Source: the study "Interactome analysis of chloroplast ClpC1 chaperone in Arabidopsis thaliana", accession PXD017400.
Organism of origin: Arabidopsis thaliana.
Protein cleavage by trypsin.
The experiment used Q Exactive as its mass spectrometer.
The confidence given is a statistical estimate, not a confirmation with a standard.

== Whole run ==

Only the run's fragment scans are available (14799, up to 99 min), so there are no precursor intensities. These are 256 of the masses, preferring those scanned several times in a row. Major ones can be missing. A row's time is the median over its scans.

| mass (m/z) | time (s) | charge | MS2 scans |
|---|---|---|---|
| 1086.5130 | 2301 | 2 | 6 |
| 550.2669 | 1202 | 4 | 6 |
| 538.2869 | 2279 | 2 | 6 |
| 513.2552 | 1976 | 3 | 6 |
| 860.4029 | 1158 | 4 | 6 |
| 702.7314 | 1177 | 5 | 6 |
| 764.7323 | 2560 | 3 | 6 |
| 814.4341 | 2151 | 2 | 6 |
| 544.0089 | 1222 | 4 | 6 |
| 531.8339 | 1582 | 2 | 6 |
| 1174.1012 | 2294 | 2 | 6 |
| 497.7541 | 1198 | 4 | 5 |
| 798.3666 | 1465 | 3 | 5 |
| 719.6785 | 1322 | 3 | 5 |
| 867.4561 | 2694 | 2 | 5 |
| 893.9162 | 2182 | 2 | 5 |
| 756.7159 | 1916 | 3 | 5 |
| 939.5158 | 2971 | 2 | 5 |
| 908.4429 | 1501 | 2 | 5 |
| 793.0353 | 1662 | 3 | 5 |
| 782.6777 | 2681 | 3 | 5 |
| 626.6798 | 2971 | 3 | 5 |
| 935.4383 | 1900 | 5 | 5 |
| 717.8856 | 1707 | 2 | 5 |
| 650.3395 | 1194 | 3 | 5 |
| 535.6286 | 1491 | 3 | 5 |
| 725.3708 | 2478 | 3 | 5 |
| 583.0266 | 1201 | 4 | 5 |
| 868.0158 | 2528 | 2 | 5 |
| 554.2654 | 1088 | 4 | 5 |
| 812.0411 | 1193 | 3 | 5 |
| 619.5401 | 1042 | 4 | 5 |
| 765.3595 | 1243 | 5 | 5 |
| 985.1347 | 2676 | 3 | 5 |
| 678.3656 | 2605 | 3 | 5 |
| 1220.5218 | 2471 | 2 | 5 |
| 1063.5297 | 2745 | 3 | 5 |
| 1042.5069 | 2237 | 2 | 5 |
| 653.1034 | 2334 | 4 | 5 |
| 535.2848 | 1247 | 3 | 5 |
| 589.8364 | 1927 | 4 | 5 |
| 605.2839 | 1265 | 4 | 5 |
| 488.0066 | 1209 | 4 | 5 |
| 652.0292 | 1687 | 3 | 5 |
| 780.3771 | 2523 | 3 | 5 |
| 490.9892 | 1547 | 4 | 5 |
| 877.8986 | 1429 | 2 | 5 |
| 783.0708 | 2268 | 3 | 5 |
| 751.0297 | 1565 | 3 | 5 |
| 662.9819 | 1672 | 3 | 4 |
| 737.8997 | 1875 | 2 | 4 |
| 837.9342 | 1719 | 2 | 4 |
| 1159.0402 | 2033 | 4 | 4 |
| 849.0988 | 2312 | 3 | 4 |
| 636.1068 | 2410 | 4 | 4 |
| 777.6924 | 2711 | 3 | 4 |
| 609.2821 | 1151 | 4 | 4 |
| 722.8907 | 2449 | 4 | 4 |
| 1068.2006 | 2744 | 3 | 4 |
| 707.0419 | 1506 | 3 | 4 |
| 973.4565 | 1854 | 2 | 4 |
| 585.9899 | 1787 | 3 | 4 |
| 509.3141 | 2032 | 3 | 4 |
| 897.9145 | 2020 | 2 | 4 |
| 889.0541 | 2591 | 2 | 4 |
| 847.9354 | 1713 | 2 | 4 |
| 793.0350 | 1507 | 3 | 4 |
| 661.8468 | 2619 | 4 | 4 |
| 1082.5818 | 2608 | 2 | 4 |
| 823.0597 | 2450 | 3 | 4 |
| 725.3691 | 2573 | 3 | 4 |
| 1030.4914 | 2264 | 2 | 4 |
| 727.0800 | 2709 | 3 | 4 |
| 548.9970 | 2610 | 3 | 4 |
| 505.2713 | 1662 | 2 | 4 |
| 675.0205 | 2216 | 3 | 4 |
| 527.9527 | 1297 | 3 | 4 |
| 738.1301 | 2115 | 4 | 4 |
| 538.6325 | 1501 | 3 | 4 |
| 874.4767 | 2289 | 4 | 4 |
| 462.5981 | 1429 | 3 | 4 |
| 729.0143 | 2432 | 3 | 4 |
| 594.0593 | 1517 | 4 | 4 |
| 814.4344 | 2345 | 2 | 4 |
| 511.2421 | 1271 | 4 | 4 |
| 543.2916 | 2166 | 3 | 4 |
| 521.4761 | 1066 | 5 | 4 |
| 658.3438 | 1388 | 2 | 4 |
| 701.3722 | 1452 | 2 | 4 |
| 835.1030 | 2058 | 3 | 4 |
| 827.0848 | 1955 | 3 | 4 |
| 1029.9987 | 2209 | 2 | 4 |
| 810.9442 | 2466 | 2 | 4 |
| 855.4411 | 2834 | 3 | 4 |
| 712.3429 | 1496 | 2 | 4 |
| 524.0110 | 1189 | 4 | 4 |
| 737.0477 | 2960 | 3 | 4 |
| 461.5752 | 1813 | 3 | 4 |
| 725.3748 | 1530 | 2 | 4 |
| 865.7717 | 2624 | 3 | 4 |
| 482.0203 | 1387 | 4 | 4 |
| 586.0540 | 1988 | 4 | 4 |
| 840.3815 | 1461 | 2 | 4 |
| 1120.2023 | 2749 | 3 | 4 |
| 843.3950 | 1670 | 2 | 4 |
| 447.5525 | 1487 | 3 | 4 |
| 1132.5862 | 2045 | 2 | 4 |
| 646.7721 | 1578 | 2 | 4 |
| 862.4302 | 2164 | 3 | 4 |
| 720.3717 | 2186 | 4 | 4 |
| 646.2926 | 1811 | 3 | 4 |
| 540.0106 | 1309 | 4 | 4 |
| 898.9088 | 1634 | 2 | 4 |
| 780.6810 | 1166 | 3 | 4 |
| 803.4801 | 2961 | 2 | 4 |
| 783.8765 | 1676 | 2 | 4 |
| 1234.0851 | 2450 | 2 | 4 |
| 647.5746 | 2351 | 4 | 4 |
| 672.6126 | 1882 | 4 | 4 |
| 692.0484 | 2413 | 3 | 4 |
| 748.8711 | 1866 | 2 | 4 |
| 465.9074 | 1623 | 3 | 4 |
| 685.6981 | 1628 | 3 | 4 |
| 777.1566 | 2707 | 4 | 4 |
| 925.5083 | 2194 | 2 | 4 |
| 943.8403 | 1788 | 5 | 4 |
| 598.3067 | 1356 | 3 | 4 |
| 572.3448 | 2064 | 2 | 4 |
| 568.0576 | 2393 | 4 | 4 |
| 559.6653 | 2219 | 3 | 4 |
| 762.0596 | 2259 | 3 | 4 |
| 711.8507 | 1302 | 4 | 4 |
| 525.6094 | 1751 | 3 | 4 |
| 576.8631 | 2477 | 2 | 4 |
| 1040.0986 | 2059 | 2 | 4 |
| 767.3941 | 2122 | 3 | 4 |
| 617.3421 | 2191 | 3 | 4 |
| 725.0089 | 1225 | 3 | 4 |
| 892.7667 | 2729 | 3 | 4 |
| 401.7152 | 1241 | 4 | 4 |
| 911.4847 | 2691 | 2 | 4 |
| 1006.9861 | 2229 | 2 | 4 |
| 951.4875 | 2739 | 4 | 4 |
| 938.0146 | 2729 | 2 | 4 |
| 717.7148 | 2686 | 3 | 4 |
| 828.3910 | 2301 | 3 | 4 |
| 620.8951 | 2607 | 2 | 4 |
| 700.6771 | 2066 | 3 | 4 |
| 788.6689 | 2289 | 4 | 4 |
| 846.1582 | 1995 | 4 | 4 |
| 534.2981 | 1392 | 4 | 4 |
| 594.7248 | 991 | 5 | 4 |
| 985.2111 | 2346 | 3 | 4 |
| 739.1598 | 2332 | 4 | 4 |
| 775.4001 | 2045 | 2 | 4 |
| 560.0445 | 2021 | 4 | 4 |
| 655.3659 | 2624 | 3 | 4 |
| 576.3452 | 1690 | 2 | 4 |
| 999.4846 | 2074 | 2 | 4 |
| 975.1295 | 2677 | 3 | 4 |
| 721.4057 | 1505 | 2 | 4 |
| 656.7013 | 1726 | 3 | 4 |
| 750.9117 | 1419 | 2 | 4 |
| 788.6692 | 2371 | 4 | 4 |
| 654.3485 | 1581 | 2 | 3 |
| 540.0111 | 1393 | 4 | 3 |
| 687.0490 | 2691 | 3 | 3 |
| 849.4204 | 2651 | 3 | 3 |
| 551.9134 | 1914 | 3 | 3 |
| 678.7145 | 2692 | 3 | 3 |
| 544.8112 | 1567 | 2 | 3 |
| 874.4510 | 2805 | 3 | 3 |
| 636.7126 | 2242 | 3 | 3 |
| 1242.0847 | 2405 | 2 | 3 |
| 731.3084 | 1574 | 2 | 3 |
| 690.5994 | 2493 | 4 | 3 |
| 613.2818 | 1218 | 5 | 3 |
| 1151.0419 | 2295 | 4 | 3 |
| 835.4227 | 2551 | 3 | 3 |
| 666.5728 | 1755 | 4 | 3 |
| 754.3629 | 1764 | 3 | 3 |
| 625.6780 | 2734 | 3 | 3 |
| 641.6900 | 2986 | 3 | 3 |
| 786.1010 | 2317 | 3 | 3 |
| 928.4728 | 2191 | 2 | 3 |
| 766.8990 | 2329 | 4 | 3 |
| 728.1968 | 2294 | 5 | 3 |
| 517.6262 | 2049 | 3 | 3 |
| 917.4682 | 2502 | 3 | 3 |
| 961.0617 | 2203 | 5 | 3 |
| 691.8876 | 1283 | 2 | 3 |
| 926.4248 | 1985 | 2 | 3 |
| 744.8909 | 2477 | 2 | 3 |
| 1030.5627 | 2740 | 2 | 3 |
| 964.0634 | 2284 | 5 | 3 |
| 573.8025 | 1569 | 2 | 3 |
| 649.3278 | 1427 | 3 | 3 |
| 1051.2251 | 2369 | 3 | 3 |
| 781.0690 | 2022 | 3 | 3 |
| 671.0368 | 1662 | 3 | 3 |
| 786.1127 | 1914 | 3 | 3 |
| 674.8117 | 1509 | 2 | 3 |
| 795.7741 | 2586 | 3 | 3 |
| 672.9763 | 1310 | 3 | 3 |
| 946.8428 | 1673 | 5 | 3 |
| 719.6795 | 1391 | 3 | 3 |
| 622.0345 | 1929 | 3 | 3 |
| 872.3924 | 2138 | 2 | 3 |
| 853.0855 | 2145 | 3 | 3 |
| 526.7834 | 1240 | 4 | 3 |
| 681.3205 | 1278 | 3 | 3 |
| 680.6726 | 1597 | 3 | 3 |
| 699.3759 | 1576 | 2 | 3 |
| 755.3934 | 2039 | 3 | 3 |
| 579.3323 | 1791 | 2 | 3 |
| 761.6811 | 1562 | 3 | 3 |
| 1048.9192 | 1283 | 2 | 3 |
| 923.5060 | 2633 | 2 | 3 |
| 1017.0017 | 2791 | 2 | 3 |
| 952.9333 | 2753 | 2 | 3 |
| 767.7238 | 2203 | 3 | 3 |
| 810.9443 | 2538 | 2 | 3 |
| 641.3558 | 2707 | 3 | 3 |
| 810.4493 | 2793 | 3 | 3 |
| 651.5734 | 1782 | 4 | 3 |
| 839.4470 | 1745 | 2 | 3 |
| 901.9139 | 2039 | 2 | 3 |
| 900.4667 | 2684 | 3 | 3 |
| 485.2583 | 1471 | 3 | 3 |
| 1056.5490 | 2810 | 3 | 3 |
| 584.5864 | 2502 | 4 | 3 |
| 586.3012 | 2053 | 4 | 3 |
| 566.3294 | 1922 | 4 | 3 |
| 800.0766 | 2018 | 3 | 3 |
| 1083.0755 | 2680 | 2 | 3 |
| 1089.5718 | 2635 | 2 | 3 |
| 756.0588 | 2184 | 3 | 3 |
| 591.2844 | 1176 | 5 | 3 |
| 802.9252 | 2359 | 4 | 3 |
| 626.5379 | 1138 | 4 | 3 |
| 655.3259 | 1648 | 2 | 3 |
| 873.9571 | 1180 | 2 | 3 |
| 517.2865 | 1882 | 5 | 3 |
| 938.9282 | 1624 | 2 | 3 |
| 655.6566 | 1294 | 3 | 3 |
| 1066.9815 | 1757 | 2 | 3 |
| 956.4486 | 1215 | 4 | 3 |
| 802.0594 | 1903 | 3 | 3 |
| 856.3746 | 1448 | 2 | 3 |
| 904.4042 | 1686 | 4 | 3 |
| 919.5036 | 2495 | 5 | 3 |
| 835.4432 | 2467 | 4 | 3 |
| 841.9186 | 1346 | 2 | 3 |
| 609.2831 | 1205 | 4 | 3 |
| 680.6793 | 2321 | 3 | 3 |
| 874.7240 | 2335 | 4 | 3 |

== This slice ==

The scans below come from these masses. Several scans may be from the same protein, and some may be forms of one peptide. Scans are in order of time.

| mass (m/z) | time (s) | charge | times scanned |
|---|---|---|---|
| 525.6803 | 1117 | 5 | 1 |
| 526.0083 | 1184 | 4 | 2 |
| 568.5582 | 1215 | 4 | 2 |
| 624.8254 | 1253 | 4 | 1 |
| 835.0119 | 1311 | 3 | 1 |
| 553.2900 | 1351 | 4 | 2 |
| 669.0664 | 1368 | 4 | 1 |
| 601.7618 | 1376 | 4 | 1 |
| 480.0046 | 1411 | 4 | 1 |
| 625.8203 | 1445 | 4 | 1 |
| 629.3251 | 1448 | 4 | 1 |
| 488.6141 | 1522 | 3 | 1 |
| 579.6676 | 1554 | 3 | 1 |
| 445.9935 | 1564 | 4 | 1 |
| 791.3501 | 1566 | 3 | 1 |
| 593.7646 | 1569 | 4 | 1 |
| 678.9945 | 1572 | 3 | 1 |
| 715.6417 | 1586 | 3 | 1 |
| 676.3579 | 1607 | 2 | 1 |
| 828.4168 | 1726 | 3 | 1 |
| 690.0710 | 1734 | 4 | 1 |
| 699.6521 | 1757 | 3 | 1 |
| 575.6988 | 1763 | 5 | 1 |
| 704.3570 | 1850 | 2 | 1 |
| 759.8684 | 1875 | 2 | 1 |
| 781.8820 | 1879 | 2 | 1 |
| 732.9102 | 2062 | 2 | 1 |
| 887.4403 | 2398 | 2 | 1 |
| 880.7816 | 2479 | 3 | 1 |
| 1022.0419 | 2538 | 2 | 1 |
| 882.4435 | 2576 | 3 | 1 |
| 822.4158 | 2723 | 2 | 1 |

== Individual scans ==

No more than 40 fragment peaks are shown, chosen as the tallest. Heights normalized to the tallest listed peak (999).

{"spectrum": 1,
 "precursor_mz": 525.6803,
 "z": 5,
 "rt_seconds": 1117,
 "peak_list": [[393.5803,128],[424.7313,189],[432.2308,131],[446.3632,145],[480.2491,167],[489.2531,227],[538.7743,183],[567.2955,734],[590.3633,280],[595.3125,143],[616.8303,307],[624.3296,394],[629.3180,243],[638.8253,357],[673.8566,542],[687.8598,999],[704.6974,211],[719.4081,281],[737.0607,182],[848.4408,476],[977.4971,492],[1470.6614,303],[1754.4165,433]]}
Assignment: ESAKPPQQRPSSVVGVEEESSIRK (fairly high)
Source protein: DEAD-box ATP-dependent RNA helicase 39 (RH39, Q56X76)
Fragment matches:
424.7313  y7(2+)
480.2491  y8-H2O(2+)
489.2531  y8(2+)
538.7743  y9(2+)
567.2955  y10(2+)
590.3633  y5
595.3125  b11-NH3(2+)
616.8303  y11(2+)
638.8253  b12-NH3(2+)
687.8598  b13-H2O(2+)
704.6974  y19(3+)
719.4081  y6
737.0607  y20(3+)
848.4408  y7
977.4971  y8

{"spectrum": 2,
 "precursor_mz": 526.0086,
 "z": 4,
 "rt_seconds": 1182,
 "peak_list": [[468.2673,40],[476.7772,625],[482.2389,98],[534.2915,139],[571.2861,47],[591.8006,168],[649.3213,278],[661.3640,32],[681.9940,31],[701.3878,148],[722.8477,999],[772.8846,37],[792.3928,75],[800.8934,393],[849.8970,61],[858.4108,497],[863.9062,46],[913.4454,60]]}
Assignment: ATNVDGVFDDDPKRNPNAR (fairly high)
Source protein: Uridylate kinase PUMPKIN, chloroplastic (PUMPKIN, Q9LSA9)
Fragment matches:
468.2673  y8-NH3(2+)
476.7772  y8(2+)
482.2389  y12(3+)
534.2915  y9(2+)
571.2861  y5
591.8006  y10(2+)
649.3213  y11(2+)
722.8477  y12(2+)
792.3928  y14-NH3(2+)
800.8934  y14(2+)
849.8970  y15-NH3(2+)
858.4108  y15(2+)

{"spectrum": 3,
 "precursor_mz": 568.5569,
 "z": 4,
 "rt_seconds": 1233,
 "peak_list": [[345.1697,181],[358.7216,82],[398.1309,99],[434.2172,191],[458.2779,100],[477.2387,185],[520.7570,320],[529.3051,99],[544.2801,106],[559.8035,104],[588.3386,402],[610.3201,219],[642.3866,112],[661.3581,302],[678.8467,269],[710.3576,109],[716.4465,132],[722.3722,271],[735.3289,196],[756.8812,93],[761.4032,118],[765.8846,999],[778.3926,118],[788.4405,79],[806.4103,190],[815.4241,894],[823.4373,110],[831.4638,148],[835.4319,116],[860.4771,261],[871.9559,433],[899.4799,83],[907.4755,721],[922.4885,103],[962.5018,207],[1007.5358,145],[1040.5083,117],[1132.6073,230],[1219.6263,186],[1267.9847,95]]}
Assignment: TKDIALVSSHSAVMDKSTVGPK (high)
Source protein: Flocculation protein (DUF1296) (At3g07660, Q0WUY5)
Fragment matches:
358.7216  y7(2+)
529.3051  b5
588.3386  y6
610.3201  y12(2+)
642.3866  b6
678.8467  y13(2+)
722.3722  y14(2+)
756.8812  y15-H2O(2+)
765.8846  y15(2+)
778.3926  b15(2+)
806.4103  y16-H2O(2+)
815.4241  y16(2+)
831.4638  y8
871.9559  y17(2+)
907.4755  y18(2+)
962.5018  y9
1132.6073  y11
1219.6263  y12

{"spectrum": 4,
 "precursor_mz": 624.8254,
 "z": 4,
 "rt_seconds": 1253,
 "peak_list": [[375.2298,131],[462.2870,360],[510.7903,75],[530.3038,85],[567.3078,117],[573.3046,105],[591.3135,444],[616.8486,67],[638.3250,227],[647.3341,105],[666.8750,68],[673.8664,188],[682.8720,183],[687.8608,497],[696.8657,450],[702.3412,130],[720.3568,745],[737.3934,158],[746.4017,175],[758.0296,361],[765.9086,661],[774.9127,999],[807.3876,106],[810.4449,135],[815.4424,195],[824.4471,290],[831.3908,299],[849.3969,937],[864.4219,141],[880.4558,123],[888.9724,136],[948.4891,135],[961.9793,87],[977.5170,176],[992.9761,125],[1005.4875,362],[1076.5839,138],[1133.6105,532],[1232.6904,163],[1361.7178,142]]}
Compared with scan 1, the neutral mass is about 128.09 Da lighter. Moved by the same mass: that scan's y6 to 591.3135 (y5 here), y7 to 720.3568 (y6 here), y8 to 849.3969 (y7 here).
Assignment: ESAKPPQQRPSSVVGVEEESSIR (fairly high)
Source protein: DEAD-box ATP-dependent RNA helicase 39 (RH39, Q56X76)
Fragment matches:
573.3046  y5-H2O
591.3135  y5
638.3250  b12-H2O(2+)
647.3341  b12(2+)
687.8608  b13-H2O(2+)
696.8657  b13(2+)
702.3412  y6-H2O
720.3568  y6
737.3934  b14-H2O(2+)
746.4017  b14(2+)
765.9086  b15-H2O(2+)
774.9127  b15(2+)
815.4424  b16-H2O(2+)
824.4471  b16(2+)
831.3908  y7-H2O
849.3969  y7
880.4558  b17-NH3(2+)
888.9724  b17(2+)
1005.4875  y9

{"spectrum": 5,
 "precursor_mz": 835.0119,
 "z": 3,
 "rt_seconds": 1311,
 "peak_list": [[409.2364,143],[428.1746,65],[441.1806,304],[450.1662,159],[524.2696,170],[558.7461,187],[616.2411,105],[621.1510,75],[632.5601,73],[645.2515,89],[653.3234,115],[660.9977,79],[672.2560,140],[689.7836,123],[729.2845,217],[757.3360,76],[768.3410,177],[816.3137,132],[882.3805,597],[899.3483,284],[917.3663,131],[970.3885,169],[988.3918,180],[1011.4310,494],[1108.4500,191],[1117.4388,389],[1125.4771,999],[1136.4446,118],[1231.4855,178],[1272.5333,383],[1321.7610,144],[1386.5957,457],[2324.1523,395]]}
Assignment: SSHSDGTGSTAENFNENDEDYVK (high)
Source protein: chlorophyllase (AT9943_LOCUS1703, A0A7G2DRS7)
Fragment matches:
524.2696  y4
616.2411  b13(2+)
653.3234  y5
672.2560  b7
689.7836  b14(2+)
729.2845  b8
768.3410  y6
816.3137  b9
882.3805  y7
899.3483  b10-H2O
917.3663  b10
970.3885  b11-H2O
988.3918  b11
1011.4310  y8
1108.4500  y9-NH3
1117.4388  b12
1125.4771  y9
1231.4855  b13
1272.5333  y10
1386.5957  y11

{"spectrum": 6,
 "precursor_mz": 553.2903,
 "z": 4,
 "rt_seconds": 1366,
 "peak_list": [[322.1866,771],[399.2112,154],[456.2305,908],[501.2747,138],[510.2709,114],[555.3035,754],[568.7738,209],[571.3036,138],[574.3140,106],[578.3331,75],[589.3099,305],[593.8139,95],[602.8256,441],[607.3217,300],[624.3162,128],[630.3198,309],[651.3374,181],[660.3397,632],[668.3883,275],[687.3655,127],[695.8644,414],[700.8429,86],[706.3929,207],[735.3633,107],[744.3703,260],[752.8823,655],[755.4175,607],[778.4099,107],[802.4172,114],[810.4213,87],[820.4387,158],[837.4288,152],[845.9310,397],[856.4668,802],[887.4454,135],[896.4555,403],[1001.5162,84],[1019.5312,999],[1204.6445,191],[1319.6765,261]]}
Assignment: AHLPTSVNAN[Deamidated]GKYTSLVGHSR (high)
Source protein: chlorophyllase (AT9943_LOCUS1703, A0A7G2DRS7)
Fragment matches:
322.1866  b3
399.2112  y3
456.2305  y4
510.2709  y9(2+)
555.3035  y5
574.3140  y10(2+)
589.3099  b6-H2O
593.8139  y11-H2O(2+)
602.8256  y11(2+)
607.3217  b6
630.3198  y18(3+)
651.3374  y12-H2O(2+)
660.3397  y12(2+)
668.3883  y6
695.8644  y13(2+)
706.3929  b7
744.3703  y14-NH3(2+)
752.8823  y14(2+)
755.4175  y7
802.4172  y15(2+)
820.4387  b8
837.4288  y16-NH3(2+)
845.9310  y16(2+)
856.4668  y8
887.4454  y17-H2O(2+)
896.4555  y17(2+)
1001.5162  y19(2+)
1019.5312  y9
1204.6445  y11
1319.6765  y12

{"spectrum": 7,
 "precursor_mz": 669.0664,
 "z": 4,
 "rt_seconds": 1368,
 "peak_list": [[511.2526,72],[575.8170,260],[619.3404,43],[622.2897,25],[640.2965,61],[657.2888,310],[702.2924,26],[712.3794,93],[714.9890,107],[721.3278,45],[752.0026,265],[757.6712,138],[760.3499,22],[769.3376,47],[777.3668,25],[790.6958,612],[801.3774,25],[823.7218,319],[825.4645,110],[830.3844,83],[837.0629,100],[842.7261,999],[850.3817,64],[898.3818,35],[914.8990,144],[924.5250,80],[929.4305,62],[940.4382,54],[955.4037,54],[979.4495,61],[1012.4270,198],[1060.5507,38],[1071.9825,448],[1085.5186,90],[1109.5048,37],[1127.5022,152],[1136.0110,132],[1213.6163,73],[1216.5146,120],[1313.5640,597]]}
Assignment: FGVVQGEKEEEKPGFGGEEESNYK (high)
Source protein: Protein NDH-DEPENDENT CYCLIC ELECTRON FLOW 5 (NDF5, Q9C503)
Fragment matches:
511.2526  y4
622.2897  y5-H2O
640.2965  y5
657.2888  y12(2+)
714.9890  y19(3+)
757.6712  y20(3+)
769.3376  y6
790.6958  y21(3+)
823.7218  y22(3+)
842.7261  y23(3+)
850.3817  y15(2+)
898.3818  y7
914.8990  y16(2+)
955.4037  y8
1012.4270  y9
1071.9825  y19(2+)
1127.5022  y20-NH3(2+)
1136.0110  y20(2+)
1216.5146  y11
1313.5640  y12

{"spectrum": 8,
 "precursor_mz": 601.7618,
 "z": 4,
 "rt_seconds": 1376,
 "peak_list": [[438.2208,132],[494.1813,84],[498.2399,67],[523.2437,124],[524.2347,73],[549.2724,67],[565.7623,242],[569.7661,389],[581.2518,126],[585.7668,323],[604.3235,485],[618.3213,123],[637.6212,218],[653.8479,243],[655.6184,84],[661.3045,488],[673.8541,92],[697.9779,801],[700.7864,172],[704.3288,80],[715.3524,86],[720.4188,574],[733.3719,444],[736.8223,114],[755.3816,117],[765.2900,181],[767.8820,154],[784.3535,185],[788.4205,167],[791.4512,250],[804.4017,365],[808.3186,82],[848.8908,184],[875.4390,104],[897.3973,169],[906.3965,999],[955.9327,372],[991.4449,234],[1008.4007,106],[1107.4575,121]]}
Assignment: M[Oxidation]M[Oxidation]QAVDEERYDEAAEWRDK (high)
Source protein: chlorophyllase (AT9943_LOCUS1703, A0A7G2DRS7) (or a close relative)
Fragment matches:
438.2208  y7(2+)
494.1813  b4
523.2437  y12(3+)
604.3235  y4
637.6212  y15(3+)
661.3045  y16(3+)
700.7864  b11(2+)
715.3524  y5-H2O
733.3719  y5
765.2900  b12(2+)
784.3535  y12(2+)
804.4017  y6
848.8908  y13(2+)
875.4390  y7
897.3973  y14-H2O(2+)
906.3965  y14(2+)
955.9327  y15(2+)
991.4449  y16(2+)

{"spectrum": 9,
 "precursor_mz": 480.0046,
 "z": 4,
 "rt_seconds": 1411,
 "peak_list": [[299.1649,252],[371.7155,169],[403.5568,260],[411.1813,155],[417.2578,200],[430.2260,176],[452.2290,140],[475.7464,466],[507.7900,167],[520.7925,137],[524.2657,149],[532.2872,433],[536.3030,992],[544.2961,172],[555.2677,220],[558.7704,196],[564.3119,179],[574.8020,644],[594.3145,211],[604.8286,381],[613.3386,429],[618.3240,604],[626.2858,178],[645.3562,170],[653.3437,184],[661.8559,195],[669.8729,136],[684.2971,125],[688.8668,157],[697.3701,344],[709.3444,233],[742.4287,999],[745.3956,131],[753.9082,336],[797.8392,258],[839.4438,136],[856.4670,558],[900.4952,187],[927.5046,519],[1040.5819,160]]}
Assignment: HC[Carbamidomethyl]LLANHGVNIEDLRR (fairly high)
Source protein: Arogenate dehydratase/prephenate dehydratase 2, chloroplastic (ADT2, Q9SSE7)
Fragment matches:
403.5568  y10(3+)
411.1813  b3
475.7464  parent-NH3(4+)
507.7900  y8(2+)
524.2657  b4
536.3030  y9(2+)
558.7704  b10(2+)
604.8286  y10(2+)
653.3437  y11-NH3(2+)
661.8559  y11(2+)
688.8668  y12-NH3(2+)
697.3701  y12(2+)
709.3444  b6
745.3956  y13-NH3(2+)
753.9082  y13(2+)
Probable co-eluting peptide: VINALANPIDGRGK [z=3] - y4 417.2578, y5 532.2872, y8 856.4670, y9 927.5046, y10 1040.5819

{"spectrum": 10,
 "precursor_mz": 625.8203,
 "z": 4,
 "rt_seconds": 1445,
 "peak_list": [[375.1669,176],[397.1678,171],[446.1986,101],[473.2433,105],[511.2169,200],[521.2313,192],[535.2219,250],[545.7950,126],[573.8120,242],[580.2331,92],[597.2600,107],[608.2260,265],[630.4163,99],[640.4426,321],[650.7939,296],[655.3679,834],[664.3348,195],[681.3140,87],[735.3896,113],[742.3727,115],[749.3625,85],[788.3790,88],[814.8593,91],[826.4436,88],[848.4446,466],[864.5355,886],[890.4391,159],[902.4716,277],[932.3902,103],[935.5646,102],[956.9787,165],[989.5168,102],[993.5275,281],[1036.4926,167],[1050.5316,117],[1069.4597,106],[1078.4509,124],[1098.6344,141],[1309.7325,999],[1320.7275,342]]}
Assignment: C[Carbamidomethyl]VHNNPQGGNLPNYAPHSAIVLK (fairly high)
Source protein: chlorophyllase (AT9943_LOCUS1703, A0A7G2DRS7)
Fragment matches:
375.1669  PNY internal
397.1678  b3
511.2169  b4
608.2260  b5-NH3
630.4163  y6
655.3679  y12(2+)
864.5355  y8
935.5646  y9
1078.4509  b10
1098.6344  y10
1309.7325  y12

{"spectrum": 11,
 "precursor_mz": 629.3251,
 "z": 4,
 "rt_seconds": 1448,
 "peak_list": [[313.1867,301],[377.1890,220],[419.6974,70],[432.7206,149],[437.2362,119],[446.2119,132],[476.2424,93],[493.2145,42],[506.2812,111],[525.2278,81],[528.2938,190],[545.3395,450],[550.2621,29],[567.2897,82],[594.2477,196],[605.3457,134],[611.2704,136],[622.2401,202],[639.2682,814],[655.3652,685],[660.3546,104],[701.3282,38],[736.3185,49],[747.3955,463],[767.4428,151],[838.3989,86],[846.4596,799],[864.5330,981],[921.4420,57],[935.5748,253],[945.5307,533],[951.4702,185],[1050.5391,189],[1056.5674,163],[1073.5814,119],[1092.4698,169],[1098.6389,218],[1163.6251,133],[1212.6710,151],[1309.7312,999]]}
Assignment: C[Propionamide]VHNNPQGGNLPNYAPHSAIVLK (very low)
Source protein: chlorophyllase (AT9943_LOCUS1703, A0A7G2DRS7), if the peptide is right
Fragment matches:
525.2278  b4
567.2897  PQGGNL internal
605.3457  PHSAIV internal
611.2704  a5
622.2401  b5-NH3
639.2682  b5
655.3652  y12(2+)
736.3185  b6
864.5330  y8
935.5748  y9
1092.4698  b10
1098.6389  y10
1212.6710  y11
1309.7312  y12

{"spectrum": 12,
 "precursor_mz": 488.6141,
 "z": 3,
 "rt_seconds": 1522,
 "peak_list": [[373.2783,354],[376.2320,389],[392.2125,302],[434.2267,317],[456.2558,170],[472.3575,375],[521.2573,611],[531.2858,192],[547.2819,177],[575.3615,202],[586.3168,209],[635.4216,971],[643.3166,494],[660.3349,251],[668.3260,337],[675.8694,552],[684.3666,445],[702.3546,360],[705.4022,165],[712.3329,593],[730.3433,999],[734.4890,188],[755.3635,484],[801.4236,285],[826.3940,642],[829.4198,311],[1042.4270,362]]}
Assignment: ISRGDGGSVYVLIK (fairly high)
Source protein: Probable plastid-lipid-associated protein 1, chloroplastic (PAP1, O81439)
Fragment matches:
373.2783  y3
472.3575  y4
635.4216  y5
643.3166  b7
675.8694  y13(2+)
702.3546  a8
712.3329  b8-H2O
730.3433  b8
734.4890  y6
801.4236  a9
829.4198  b9

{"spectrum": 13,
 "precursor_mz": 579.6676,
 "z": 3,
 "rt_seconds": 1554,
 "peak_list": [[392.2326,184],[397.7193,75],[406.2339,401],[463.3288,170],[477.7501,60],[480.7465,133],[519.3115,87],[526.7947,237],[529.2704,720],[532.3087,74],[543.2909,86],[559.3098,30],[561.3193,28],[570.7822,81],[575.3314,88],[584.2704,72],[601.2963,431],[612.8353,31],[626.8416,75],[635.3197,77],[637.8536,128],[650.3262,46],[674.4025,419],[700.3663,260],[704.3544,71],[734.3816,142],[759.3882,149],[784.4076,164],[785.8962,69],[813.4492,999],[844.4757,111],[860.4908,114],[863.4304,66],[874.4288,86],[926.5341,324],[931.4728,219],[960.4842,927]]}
Assignment: HVIIPNHILVPEAER (fairly high)
Source protein: Flocculation protein (DUF1296) (At3g07660, Q0WUY5)
Fragment matches:
397.7193  b7-NH3(2+)
406.2339  b7(2+)
575.3314  PNHIL internal
584.2704  y5-NH3
601.2963  y5
637.8536  y11(2+)
674.4025  b6
700.3663  y6
813.4492  y7
926.5341  y8

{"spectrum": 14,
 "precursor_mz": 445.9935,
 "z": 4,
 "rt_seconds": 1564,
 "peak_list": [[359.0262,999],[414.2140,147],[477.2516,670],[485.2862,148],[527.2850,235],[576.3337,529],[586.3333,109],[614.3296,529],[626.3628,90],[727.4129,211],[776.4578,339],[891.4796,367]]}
Assignment: TVRQELYDSLVSKDK (fairly high)
Source protein: Aspartate aminotransferase, chloroplastic (ASP5, P46248)
Fragment matches:
414.2140  RQE internal
485.2862  b4
576.3337  y5
586.3333  a5
614.3296  b5
727.4129  b6
776.4578  y7
891.4796  y8

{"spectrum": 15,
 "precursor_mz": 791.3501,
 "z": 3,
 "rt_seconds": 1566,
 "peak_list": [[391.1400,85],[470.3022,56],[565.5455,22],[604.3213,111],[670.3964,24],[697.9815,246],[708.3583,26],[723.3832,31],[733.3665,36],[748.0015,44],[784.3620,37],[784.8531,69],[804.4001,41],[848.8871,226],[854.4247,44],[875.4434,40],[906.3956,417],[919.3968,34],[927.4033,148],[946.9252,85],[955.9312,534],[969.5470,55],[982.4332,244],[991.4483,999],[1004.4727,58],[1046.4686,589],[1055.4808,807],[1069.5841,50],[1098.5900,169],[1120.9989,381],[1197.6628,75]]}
Against scan 8, this peptide measures about 31.99 Da lighter. Shared peaks include scan 8's y5, y6, y7, y12(2+), y13(2+), y14(2+), y15(2+) and y16(2+).
Assignment: MMQAVDEERYDEAAEWRDK (high)
Source protein: chlorophyllase (AT9943_LOCUS1703, A0A7G2DRS7) (or a close relative)
Fragment matches:
604.3213  y4
733.3665  y5
784.3620  y12(2+)
804.4001  y6
848.8871  y13(2+)
875.4434  y7
906.3956  y14(2+)
946.9252  y15-H2O(2+)
955.9312  y15(2+)
991.4483  y16(2+)
1004.4727  y8
1046.4686  y17-H2O(2+)
1055.4808  y17(2+)
1120.9989  y18(2+)

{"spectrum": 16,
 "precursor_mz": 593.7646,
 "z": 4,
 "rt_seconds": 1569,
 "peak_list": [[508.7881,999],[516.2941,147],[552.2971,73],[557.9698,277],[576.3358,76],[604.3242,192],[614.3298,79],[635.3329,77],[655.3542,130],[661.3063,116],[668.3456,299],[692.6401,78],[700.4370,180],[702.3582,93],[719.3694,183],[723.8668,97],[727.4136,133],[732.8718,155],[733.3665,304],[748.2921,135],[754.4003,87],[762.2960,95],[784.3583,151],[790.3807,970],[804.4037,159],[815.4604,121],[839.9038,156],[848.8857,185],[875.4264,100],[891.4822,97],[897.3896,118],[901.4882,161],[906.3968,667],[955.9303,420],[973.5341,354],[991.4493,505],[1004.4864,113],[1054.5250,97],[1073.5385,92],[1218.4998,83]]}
Same neutral mass as scan 15, in a different charge state and at about the same time. The peaks in common include scan 15's y6, y7, y8, y12(2+), y13(2+), y14(2+), y15(2+) and y16(2+).
Assignment: MMQAVDEERYDEAAEWRDK (high)
Source protein: chlorophyllase (AT9943_LOCUS1703, A0A7G2DRS7) (or a close relative)
Fragment matches:
604.3242  y4
661.3063  y16(3+)
733.3665  y5
784.3583  y12(2+)
804.4037  y6
848.8857  y13(2+)
875.4264  y7
897.3896  y14-H2O(2+)
906.3968  y14(2+)
955.9303  y15(2+)
991.4493  y16(2+)
1004.4864  y8

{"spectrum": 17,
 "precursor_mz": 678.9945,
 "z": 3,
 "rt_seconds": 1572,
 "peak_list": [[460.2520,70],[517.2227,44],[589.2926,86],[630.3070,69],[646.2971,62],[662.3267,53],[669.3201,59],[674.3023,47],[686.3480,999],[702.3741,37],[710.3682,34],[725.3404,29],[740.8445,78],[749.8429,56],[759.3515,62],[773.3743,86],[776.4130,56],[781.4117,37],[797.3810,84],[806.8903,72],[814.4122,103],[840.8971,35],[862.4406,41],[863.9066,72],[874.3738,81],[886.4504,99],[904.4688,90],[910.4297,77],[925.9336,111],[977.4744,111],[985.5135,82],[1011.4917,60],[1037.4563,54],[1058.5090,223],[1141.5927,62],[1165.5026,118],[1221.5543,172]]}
Assignment: AISDGKELEDYQPEDVAR (fairly high)
Source protein: Pantothenate kinase 1 (PANK1, O80765)
Fragment matches:
460.2520  y4
589.2926  y5
669.3201  y6-NH3
686.3480  y6
797.3810  y7-NH3
814.4122  y7
925.9336  y16(2+)
977.4744  y8
1058.5090  b10
1221.5543  b11

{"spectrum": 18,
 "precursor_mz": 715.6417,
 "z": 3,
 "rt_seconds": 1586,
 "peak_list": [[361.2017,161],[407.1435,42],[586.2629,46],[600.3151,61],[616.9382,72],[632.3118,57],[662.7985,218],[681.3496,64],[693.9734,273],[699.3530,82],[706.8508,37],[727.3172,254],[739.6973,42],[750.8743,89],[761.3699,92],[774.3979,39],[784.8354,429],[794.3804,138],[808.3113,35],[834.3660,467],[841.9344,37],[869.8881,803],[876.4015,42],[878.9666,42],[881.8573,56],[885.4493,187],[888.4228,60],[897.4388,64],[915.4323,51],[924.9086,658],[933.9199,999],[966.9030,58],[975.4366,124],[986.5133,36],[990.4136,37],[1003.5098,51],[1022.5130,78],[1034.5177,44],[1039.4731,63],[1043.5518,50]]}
Assignment: MM[Oxidation]QAVDEERYDEAAEWR (low); M[Oxidation]MQAVDEERYDEAAEWR (low)
Source protein: chlorophyllase (AT9943_LOCUS1703, A0A7G2DRS7) (or a close relative)
Fragment matches (top candidate):
361.2017  y2
407.1435  b3
632.3118  y5
662.7985  y10(2+)
727.3172  y11(2+)
761.3699  y6
784.8354  y12(2+)
834.3660  y13(2+)
869.8881  y14(2+)
876.4015  y7
924.9086  y15-H2O(2+)
933.9199  y15(2+)

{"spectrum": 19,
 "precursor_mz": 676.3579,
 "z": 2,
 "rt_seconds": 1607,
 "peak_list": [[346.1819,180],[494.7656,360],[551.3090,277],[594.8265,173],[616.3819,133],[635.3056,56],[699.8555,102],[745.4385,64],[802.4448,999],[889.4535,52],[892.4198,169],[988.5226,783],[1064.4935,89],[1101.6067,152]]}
Assignment: YSLWGEKAEIR (high)
Source protein: chlorophyllase (AT9943_LOCUS1703, A0A7G2DRS7)
Fragment matches:
346.1819  b3-H2O
494.7656  y8(2+)
551.3090  y9(2+)
594.8265  y10(2+)
616.3819  y5
802.4448  y7
988.5226  y8
1101.6067  y9

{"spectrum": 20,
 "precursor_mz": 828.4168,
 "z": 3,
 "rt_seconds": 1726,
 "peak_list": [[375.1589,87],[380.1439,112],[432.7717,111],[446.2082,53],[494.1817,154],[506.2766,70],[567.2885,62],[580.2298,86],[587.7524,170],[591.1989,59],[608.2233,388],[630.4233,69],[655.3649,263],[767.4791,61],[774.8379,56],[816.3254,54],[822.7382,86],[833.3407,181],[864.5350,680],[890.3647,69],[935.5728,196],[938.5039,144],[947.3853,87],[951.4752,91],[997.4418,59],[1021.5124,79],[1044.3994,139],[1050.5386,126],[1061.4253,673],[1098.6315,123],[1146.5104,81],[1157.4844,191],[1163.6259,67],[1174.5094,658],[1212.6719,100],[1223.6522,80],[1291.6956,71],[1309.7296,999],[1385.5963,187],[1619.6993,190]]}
Relative to scan 10, the neutral mass is about 17.02 Da lighter. Recurring here: that scan's y6, y8, y9, y10, y12 and y12(2+). Shifted by that mass: that scan's b3 to 380.1439, b4 to 494.1817, b10 to 1061.4253.
Assignment: C[Pyro-carbamidomethyl]VHNNPQGGNLPNYAPHSAIVLK (medium)
Source protein: chlorophyllase (AT9943_LOCUS1703, A0A7G2DRS7), if the peptide is right
Fragment matches:
380.1439  b3
432.7717  y8(2+)
494.1817  b4
506.2766  PHSAI internal
567.2885  PQGGNL internal
580.2298  a5
587.7524  b11(2+)
591.1989  b5-NH3
608.2233  b5
630.4233  y6
655.3649  y12(2+)
767.4791  y7
774.8379  b14(2+)
816.3254  b7-NH3
822.7382  parent-NH3(3+)
833.3407  b7
864.5350  y8
890.3647  b8
935.5728  y9
938.5039  y18(2+)
947.3853  b9
997.4418  b19-H2O(2+)
1044.3994  b10-NH3
1061.4253  b10
1098.6315  y10
1146.5104  a11
1157.4844  b11-NH3
1174.5094  b11
1212.6719  y11
1291.6956  y12-H2O
1309.7296  y12
1385.5963  b13
1619.6993  b15

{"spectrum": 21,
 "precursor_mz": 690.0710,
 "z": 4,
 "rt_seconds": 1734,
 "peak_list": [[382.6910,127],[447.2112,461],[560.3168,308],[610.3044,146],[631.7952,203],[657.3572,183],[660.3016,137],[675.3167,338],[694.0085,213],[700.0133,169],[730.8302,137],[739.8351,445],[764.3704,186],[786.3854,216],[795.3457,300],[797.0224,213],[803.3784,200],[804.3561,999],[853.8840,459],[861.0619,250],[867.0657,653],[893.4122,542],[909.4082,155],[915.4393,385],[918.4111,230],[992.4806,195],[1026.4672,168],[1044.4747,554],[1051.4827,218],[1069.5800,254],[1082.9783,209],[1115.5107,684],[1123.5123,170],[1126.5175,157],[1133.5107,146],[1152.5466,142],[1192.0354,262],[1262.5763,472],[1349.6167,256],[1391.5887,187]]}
Assignment: SAPLSHNSQEVEESFAEEEFRHPT (high)
Source protein: Flocculation protein (DUF1296) (At3g07660, Q0WUY5)
Fragment matches:
631.7952  y10(2+)
657.3572  y5
675.3167  y11(2+)
730.8302  y12-H2O(2+)
739.8351  y12(2+)
786.3854  y6
795.3457  y13-H2O(2+)
797.0224  y20(3+)
804.3561  y13(2+)
853.8840  y14(2+)
867.0657  y22(3+)
909.4082  y15-H2O(2+)
915.4393  y7
918.4111  y15(2+)
1026.4672  y8-H2O
1044.4747  y8
1051.4827  b10
1082.9783  y18(2+)
1115.5107  y9
1133.5107  b11-NH3
1262.5763  y10
1349.6167  y11
1391.5887  b13-NH3

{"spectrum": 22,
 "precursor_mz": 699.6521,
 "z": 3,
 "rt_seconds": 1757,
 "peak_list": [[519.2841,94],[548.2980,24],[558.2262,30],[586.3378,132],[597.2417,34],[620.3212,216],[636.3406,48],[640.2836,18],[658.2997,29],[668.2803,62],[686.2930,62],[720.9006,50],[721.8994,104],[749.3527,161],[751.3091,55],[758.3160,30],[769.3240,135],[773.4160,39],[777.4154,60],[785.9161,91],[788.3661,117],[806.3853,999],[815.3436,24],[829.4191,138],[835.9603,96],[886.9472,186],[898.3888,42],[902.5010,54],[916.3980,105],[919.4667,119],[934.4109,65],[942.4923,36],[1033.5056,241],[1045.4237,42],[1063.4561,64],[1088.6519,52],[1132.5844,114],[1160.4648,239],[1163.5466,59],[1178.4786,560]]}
Assignment: EFSGHGATFEDIGETC[Carbamidomethyl]IAR (fairly high)
Source protein: Protein NDH-DEPENDENT CYCLIC ELECTRON FLOW 5 (NDF5, Q9C503)
Fragment matches:
558.2262  b5
597.2417  b6-H2O
620.3212  y5
658.2997  a7
668.2803  b7-H2O
686.2930  b7
749.3527  y6
769.3240  b8-H2O
788.3661  y7-H2O
806.3853  y7
916.3980  b9-H2O
919.4667  y8
934.4109  b9
1045.4237  b10-H2O
1063.4561  b10
1160.4648  b11-H2O
1163.5466  y10
1178.4786  b11

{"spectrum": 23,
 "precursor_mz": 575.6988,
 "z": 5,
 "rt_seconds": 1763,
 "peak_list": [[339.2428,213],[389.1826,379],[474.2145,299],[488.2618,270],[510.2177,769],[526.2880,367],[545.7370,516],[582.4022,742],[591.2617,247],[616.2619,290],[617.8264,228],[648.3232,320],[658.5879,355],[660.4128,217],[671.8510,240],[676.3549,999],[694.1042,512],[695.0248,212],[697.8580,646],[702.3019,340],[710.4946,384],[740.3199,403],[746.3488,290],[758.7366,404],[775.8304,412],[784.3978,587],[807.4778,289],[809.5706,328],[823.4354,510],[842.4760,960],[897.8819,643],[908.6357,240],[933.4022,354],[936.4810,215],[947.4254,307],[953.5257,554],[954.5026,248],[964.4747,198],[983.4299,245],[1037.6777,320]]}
Assignment: TAAYGHFGRDDPDFTWEVVKPLKPK (fairly high)
Source protein: S-adenosylmethionine synthase 3 (METK3, Q9SJL8)
Fragment matches:
339.2428  KPL internal
389.1826  b4-H2O
582.4022  y5
702.3019  b13(2+)
710.4946  y6
758.7366  y19(3+)
775.8304  b14(2+)
809.5706  y7
823.4354  y21(3+)
842.4760  y14(2+)
908.6357  y8
1037.6777  y9

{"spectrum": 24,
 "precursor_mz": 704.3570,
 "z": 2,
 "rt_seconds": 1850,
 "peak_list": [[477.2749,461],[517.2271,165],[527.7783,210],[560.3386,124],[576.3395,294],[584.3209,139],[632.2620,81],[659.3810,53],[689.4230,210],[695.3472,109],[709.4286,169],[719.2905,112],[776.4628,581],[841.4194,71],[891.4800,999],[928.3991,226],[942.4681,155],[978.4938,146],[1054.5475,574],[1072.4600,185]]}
Relative to scan 14, this peptide measures about 373.25 Da lighter. Shared peaks include scan 14's y5, y7 and y8.
Assignment: [Gln->pyro-Glu]-QELYDSLVSKDK (high)
Source protein: Aspartate aminotransferase, chloroplastic (ASP5, P46248)
Fragment matches:
477.2749  y4
517.2271  b4
527.7783  y9(2+)
576.3395  y5
584.3209  y10(2+)
632.2620  b5
689.4230  y6
695.3472  parent-H2O(2+)
719.2905  b6
776.4628  y7
891.4800  y8
1054.5475  y9

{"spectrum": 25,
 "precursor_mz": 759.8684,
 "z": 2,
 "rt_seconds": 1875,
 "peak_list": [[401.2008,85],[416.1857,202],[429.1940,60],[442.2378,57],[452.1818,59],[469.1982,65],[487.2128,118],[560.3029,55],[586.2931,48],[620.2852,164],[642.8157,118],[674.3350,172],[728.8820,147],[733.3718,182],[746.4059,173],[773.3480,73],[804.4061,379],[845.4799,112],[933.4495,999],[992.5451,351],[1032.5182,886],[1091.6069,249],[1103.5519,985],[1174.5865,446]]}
Assignment: TDQAAVEAIC[Carbamidomethyl]DAVR (high)
Source protein: hypothetical protein (AT9943_LOCUS20588, A0A7G2FDU6)
Fragment matches:
416.1857  b4
442.2378  y4-H2O
469.1982  b5-H2O
487.2128  b5
586.2931  b6
620.2852  y5
642.8157  y12-H2O(2+)
733.3718  y6
804.4061  y7
933.4495  y8
1032.5182  y9
1103.5519  y10
1174.5865  y11
Probable co-eluting peptide: EADIVFVSVNTPTK [z=2] - y5 560.3029, y7 746.4059, y8 845.4799, y9 992.5451, y10 1091.6069

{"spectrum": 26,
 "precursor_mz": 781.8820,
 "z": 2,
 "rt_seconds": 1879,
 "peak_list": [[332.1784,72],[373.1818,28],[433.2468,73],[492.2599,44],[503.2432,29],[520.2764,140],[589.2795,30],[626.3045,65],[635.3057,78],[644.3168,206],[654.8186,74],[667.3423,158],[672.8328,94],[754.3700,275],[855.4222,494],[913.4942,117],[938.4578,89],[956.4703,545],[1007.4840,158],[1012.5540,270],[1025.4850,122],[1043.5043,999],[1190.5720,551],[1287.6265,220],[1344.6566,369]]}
Assignment: FAGPFSTTSFSTNAK (high)
Source protein: Probable plastid-lipid-associated protein 1, chloroplastic (PAP1, O81439)
Fragment matches:
433.2468  y4
503.2432  y5-NH3
520.2764  y5
589.2795  b6-H2O
635.3057  y12-H2O(2+)
644.3168  y12(2+)
667.3423  y6
672.8328  y13(2+)
754.3700  y7
855.4222  y8
938.4578  y9-H2O
956.4703  y9
1025.4850  b10-H2O
1043.5043  y10
1190.5720  y11
1287.6265  y12
1344.6566  y13

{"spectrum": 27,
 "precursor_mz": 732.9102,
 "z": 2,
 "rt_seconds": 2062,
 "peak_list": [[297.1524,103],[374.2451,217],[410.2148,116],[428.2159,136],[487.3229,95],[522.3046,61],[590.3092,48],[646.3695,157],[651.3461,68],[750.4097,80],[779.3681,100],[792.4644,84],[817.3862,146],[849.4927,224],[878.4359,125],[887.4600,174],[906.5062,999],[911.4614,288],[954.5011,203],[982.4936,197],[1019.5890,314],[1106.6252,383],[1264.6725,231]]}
Assignment: ISGTSLGGGTFLGLGK (high)
Source protein: Pantothenate kinase 1 (PANK1, O80765)
Fragment matches:
374.2451  y4
428.2159  b5-H2O
487.3229  y5
792.4644  y8
849.4927  y9
906.5062  y10
1019.5890  y11
1106.6252  y12
1264.6725  y14

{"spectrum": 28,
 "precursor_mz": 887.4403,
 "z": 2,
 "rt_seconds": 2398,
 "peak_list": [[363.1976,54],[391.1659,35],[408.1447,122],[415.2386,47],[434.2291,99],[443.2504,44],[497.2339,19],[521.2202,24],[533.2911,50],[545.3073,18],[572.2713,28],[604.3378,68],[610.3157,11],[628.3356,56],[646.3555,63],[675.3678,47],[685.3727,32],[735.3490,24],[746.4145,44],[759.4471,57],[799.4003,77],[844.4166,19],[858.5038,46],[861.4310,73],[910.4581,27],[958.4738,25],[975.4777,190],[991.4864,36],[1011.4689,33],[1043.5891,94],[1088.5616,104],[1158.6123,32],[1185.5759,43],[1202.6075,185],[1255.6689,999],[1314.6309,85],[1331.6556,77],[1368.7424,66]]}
Assignment: [Gln->pyro-Glu]-QIAFENLNDAAAVASEK (high)
Source protein: Arogenate dehydratase/prephenate dehydratase 2, chloroplastic (ADT2, Q9SSE7)
Fragment matches:
434.2291  y4
533.2911  y5
572.2713  b5
604.3378  y6
675.3678  y7
746.4145  y8
799.4003  b7
844.4166  y9-NH3
861.4310  y9
975.4777  y10
1088.5616  y11
1185.5759  y12-NH3
1202.6075  y12
1314.6309  y13-NH3
1331.6556  y13

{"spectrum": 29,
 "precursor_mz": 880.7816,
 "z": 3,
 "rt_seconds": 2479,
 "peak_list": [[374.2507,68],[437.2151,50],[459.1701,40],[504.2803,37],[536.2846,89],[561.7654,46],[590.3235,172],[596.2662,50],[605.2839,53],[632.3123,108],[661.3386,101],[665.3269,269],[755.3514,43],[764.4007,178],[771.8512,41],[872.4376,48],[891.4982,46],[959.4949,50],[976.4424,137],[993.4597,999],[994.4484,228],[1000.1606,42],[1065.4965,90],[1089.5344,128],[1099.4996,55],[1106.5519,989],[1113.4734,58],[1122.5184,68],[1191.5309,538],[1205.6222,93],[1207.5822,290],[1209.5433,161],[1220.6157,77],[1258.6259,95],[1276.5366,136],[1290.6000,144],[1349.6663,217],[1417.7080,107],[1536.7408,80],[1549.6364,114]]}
Assignment: LLPPGGQVEVDDAGSVINW[Dioxidation]ASENLK (low)
Source protein: chlorophyllase (AT9943_LOCUS1703, A0A7G2DRS7), if the peptide is right
Fragment matches:
437.2151  PPGGQ internal
536.2846  PPGGQV internal
590.3235  y5
661.3386  y6
891.4982  b9
976.4424  y8-NH3
993.4597  y8
1089.5344  y9-NH3
1106.5519  y9
1205.6222  y10
1207.5822  y23(2+)
1220.6157  b12
1349.6663  y12
1417.7080  b15-H2O

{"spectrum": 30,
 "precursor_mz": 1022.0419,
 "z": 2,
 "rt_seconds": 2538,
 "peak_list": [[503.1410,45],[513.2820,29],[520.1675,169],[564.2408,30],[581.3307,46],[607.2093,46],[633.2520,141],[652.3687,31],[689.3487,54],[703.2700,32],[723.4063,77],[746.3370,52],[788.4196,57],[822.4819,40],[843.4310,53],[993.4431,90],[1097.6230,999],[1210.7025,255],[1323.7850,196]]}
Assignment: M[Oxidation]EDGTGLLLPIIVLEMPSV (low)
Source protein: chlorophyllase (AT9943_LOCUS1703, A0A7G2DRS7) (or a close relative), if the peptide is right
Fragment matches:
607.2093  b6
1097.6230  y10
1210.7025  y11
1323.7850  y12

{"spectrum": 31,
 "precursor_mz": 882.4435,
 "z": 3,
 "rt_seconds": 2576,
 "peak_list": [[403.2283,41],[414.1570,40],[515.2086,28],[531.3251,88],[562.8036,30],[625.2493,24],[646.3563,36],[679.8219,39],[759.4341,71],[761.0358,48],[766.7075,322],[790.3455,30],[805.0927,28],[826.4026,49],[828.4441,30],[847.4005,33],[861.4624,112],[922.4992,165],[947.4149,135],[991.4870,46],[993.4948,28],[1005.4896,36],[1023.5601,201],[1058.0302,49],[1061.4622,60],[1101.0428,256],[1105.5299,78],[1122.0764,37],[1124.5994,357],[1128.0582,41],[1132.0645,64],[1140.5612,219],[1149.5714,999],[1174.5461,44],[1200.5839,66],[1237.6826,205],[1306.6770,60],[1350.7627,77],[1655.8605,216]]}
Assignment: FSLPSDNTQSW[Dioxidation]LLTTYLDKDLR (fairly high)
Source protein: Probable plastid-lipid-associated protein 1, chloroplastic (PAP1, O81439)
Fragment matches:
403.2283  y3
515.2086  PSDNT internal
531.3251  y4
562.8036  y9(2+)
646.3563  y5
759.4341  y6
828.4441  y13(2+)
922.4992  y7
991.4870  y16-NH3(2+)
1023.5601  y8
1101.0428  y18(2+)
1124.5994  y9
1140.5612  y19-H2O(2+)
1149.5714  y19(2+)
1237.6826  y10
1350.7627  y11
1655.8605  y13

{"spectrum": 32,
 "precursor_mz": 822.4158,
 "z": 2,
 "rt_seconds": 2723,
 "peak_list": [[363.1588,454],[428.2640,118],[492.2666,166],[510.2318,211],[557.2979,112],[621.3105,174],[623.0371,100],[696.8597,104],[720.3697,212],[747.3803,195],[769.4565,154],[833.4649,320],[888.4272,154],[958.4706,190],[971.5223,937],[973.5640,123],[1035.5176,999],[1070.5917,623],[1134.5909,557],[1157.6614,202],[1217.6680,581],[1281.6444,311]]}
Assignment: SFQFVSDLVEGLM[Oxidation]R (high)
Source protein: UDP-glucuronic acid decarboxylase 2 (UXS2, Q9LZI2) (or a close relative)
Fragment matches:
428.2640  y4-CH4SO
492.2666  y4
510.2318  b4
621.3105  y5
696.8597  y12-NH3(2+)
720.3697  y6
769.4565  y7-CH4SO
833.4649  y7
971.5223  y9-CH4SO
1035.5176  y9
1070.5917  y10-CH4SO
1134.5909  y10
1281.6444  y11

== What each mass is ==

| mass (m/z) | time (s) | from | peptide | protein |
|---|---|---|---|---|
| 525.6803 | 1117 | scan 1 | ESAKPPQQRPSSVVGVEEESSIRK | RH39 |
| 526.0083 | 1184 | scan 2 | ATNVDGVFDDDPKRNPNAR | PUMPKIN |
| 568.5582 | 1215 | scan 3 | TKDIALVSSHSAVMDKSTVGPK | Flocculation protein (DUF1296) (Q0WUY5) |
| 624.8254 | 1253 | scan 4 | ESAKPPQQRPSSVVGVEEESSIR | RH39 |
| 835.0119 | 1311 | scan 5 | SSHSDGTGSTAENFNENDEDYVK | chlorophyllase (A0A7G2DRS7) |
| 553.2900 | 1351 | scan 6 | AHLPTSVNAN[Deamidated]GKYTSLVGHSR | chlorophyllase (A0A7G2DRS7) |
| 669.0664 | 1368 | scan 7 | FGVVQGEKEEEKPGFGGEEESNYK | NDF5 |
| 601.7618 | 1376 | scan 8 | M[Oxidation]M[Oxidation]QAVDEERYDEAAEWRDK | chlorophyllase (A0A7G2DRS7) (or a close relative) |
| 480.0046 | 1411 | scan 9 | HC[Carbamidomethyl]LLANHGVNIEDLRR | ADT2 |
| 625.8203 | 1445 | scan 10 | C[Carbamidomethyl]VHNNPQGGNLPNYAPHSAIVLK | chlorophyllase (A0A7G2DRS7) |
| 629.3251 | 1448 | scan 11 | C[Propionamide]VHNNPQGGNLPNYAPHSAIVLK (only a guess) | chlorophyllase (A0A7G2DRS7), if the peptide is right |
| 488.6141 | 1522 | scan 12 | ISRGDGGSVYVLIK | PAP1 |
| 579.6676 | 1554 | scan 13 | HVIIPNHILVPEAER | Flocculation protein (DUF1296) (Q0WUY5) |
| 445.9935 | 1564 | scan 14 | TVRQELYDSLVSKDK | ASP5 |
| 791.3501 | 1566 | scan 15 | MMQAVDEERYDEAAEWRDK | chlorophyllase (A0A7G2DRS7) (or a close relative) |
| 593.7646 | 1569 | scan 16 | MMQAVDEERYDEAAEWRDK | chlorophyllase (A0A7G2DRS7) (or a close relative) |
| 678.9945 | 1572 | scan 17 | AISDGKELEDYQPEDVAR | PANK1 |
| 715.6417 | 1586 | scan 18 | MM[Oxidation]QAVDEERYDEAAEWR (site uncertain) | chlorophyllase (A0A7G2DRS7) (or a close relative) |
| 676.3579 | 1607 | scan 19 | YSLWGEKAEIR | chlorophyllase (A0A7G2DRS7) |
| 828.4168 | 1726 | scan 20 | C[Pyro-carbamidomethyl]VHNNPQGGNLPNYAPHSAIVLK (uncertain) | chlorophyllase (A0A7G2DRS7), if the peptide is right |
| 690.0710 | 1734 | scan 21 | SAPLSHNSQEVEESFAEEEFRHPT | Flocculation protein (DUF1296) (Q0WUY5) |
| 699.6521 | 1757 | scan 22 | EFSGHGATFEDIGETC[Carbamidomethyl]IAR | NDF5 |
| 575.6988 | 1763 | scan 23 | TAAYGHFGRDDPDFTWEVVKPLKPK | METK3 |
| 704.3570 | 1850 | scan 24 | [Gln->pyro-Glu]-QELYDSLVSKDK | ASP5 |
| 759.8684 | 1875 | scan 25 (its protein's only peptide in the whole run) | TDQAAVEAIC[Carbamidomethyl]DAVR | hypothetical protein (A0A7G2FDU6) (rests on one peptide) |
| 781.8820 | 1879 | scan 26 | FAGPFSTTSFSTNAK | PAP1 |
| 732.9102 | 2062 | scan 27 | ISGTSLGGGTFLGLGK | PANK1 |
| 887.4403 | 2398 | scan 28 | [Gln->pyro-Glu]-QIAFENLNDAAAVASEK | ADT2 |
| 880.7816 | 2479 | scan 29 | LLPPGGQVEVDDAGSVINW[Dioxidation]ASENLK (only a guess) | chlorophyllase (A0A7G2DRS7), if the peptide is right |
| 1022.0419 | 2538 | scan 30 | M[Oxidation]EDGTGLLLPIIVLEMPSV (uncertain) | chlorophyllase (A0A7G2DRS7) (or a close relative), if the peptide is right |
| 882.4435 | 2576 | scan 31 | FSLPSDNTQSW[Dioxidation]LLTTYLDKDLR | PAP1 |
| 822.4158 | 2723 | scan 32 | SFQFVSDLVEGLM[Oxidation]R | UXS2 (or a close relative) |

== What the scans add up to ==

- Scans 1 and 4: 2 peptides of DEAD-box ATP-dependent RNA helicase 39 (RH39, Q56X76). These scans cover residues 82-105 of its 621 residues.
- Scans 3, 13 and 21: 3 peptides of Flocculation protein (DUF1296) (At3g07660, Q0WUY5). These scans cover residues 136-157, 368-382 and 410-433 of its 841 residues.
- Scans 5, 6, 8, 10, 15, 16, 18 and 19: 6 peptides of chlorophyllase (AT9943_LOCUS1703, A0A7G2DRS7). These scans cover residues 119-139, 287-297, 408-430, 458-480 and 634-652 of its 666 residues. 2 of the peptides could also come from a close relative. Scans 11, 20, 29 and 30 may belong here too.
- Scans 7 and 22: 2 peptides of Protein NDH-DEPENDENT CYCLIC ELECTRON FLOW 5 (NDF5, Q9C503). These scans cover residues 68-86 and 245-268 of its 354 residues.
- Scans 9 and 28: 2 peptides of Arogenate dehydratase/prephenate dehydratase 2, chloroplastic (ADT2, Q9SSE7). These scans cover residues 181-196 and 230-246 of its 381 residues.
- Scans 12, 26 and 31: 3 peptides of Probable plastid-lipid-associated protein 1, chloroplastic (PAP1, O81439). These scans cover residues 190-204 and 275-310 of its 318 residues.
- Scans 14 and 24: 2 peptides of Aspartate aminotransferase, chloroplastic (ASP5, P46248). These scans cover residues 372-386 of its 453 residues.
- Scans 17 and 27: 2 peptides of Pantothenate kinase 1 (PANK1, O80765). These scans cover residues 174-189 and 242-259 of its 383 residues.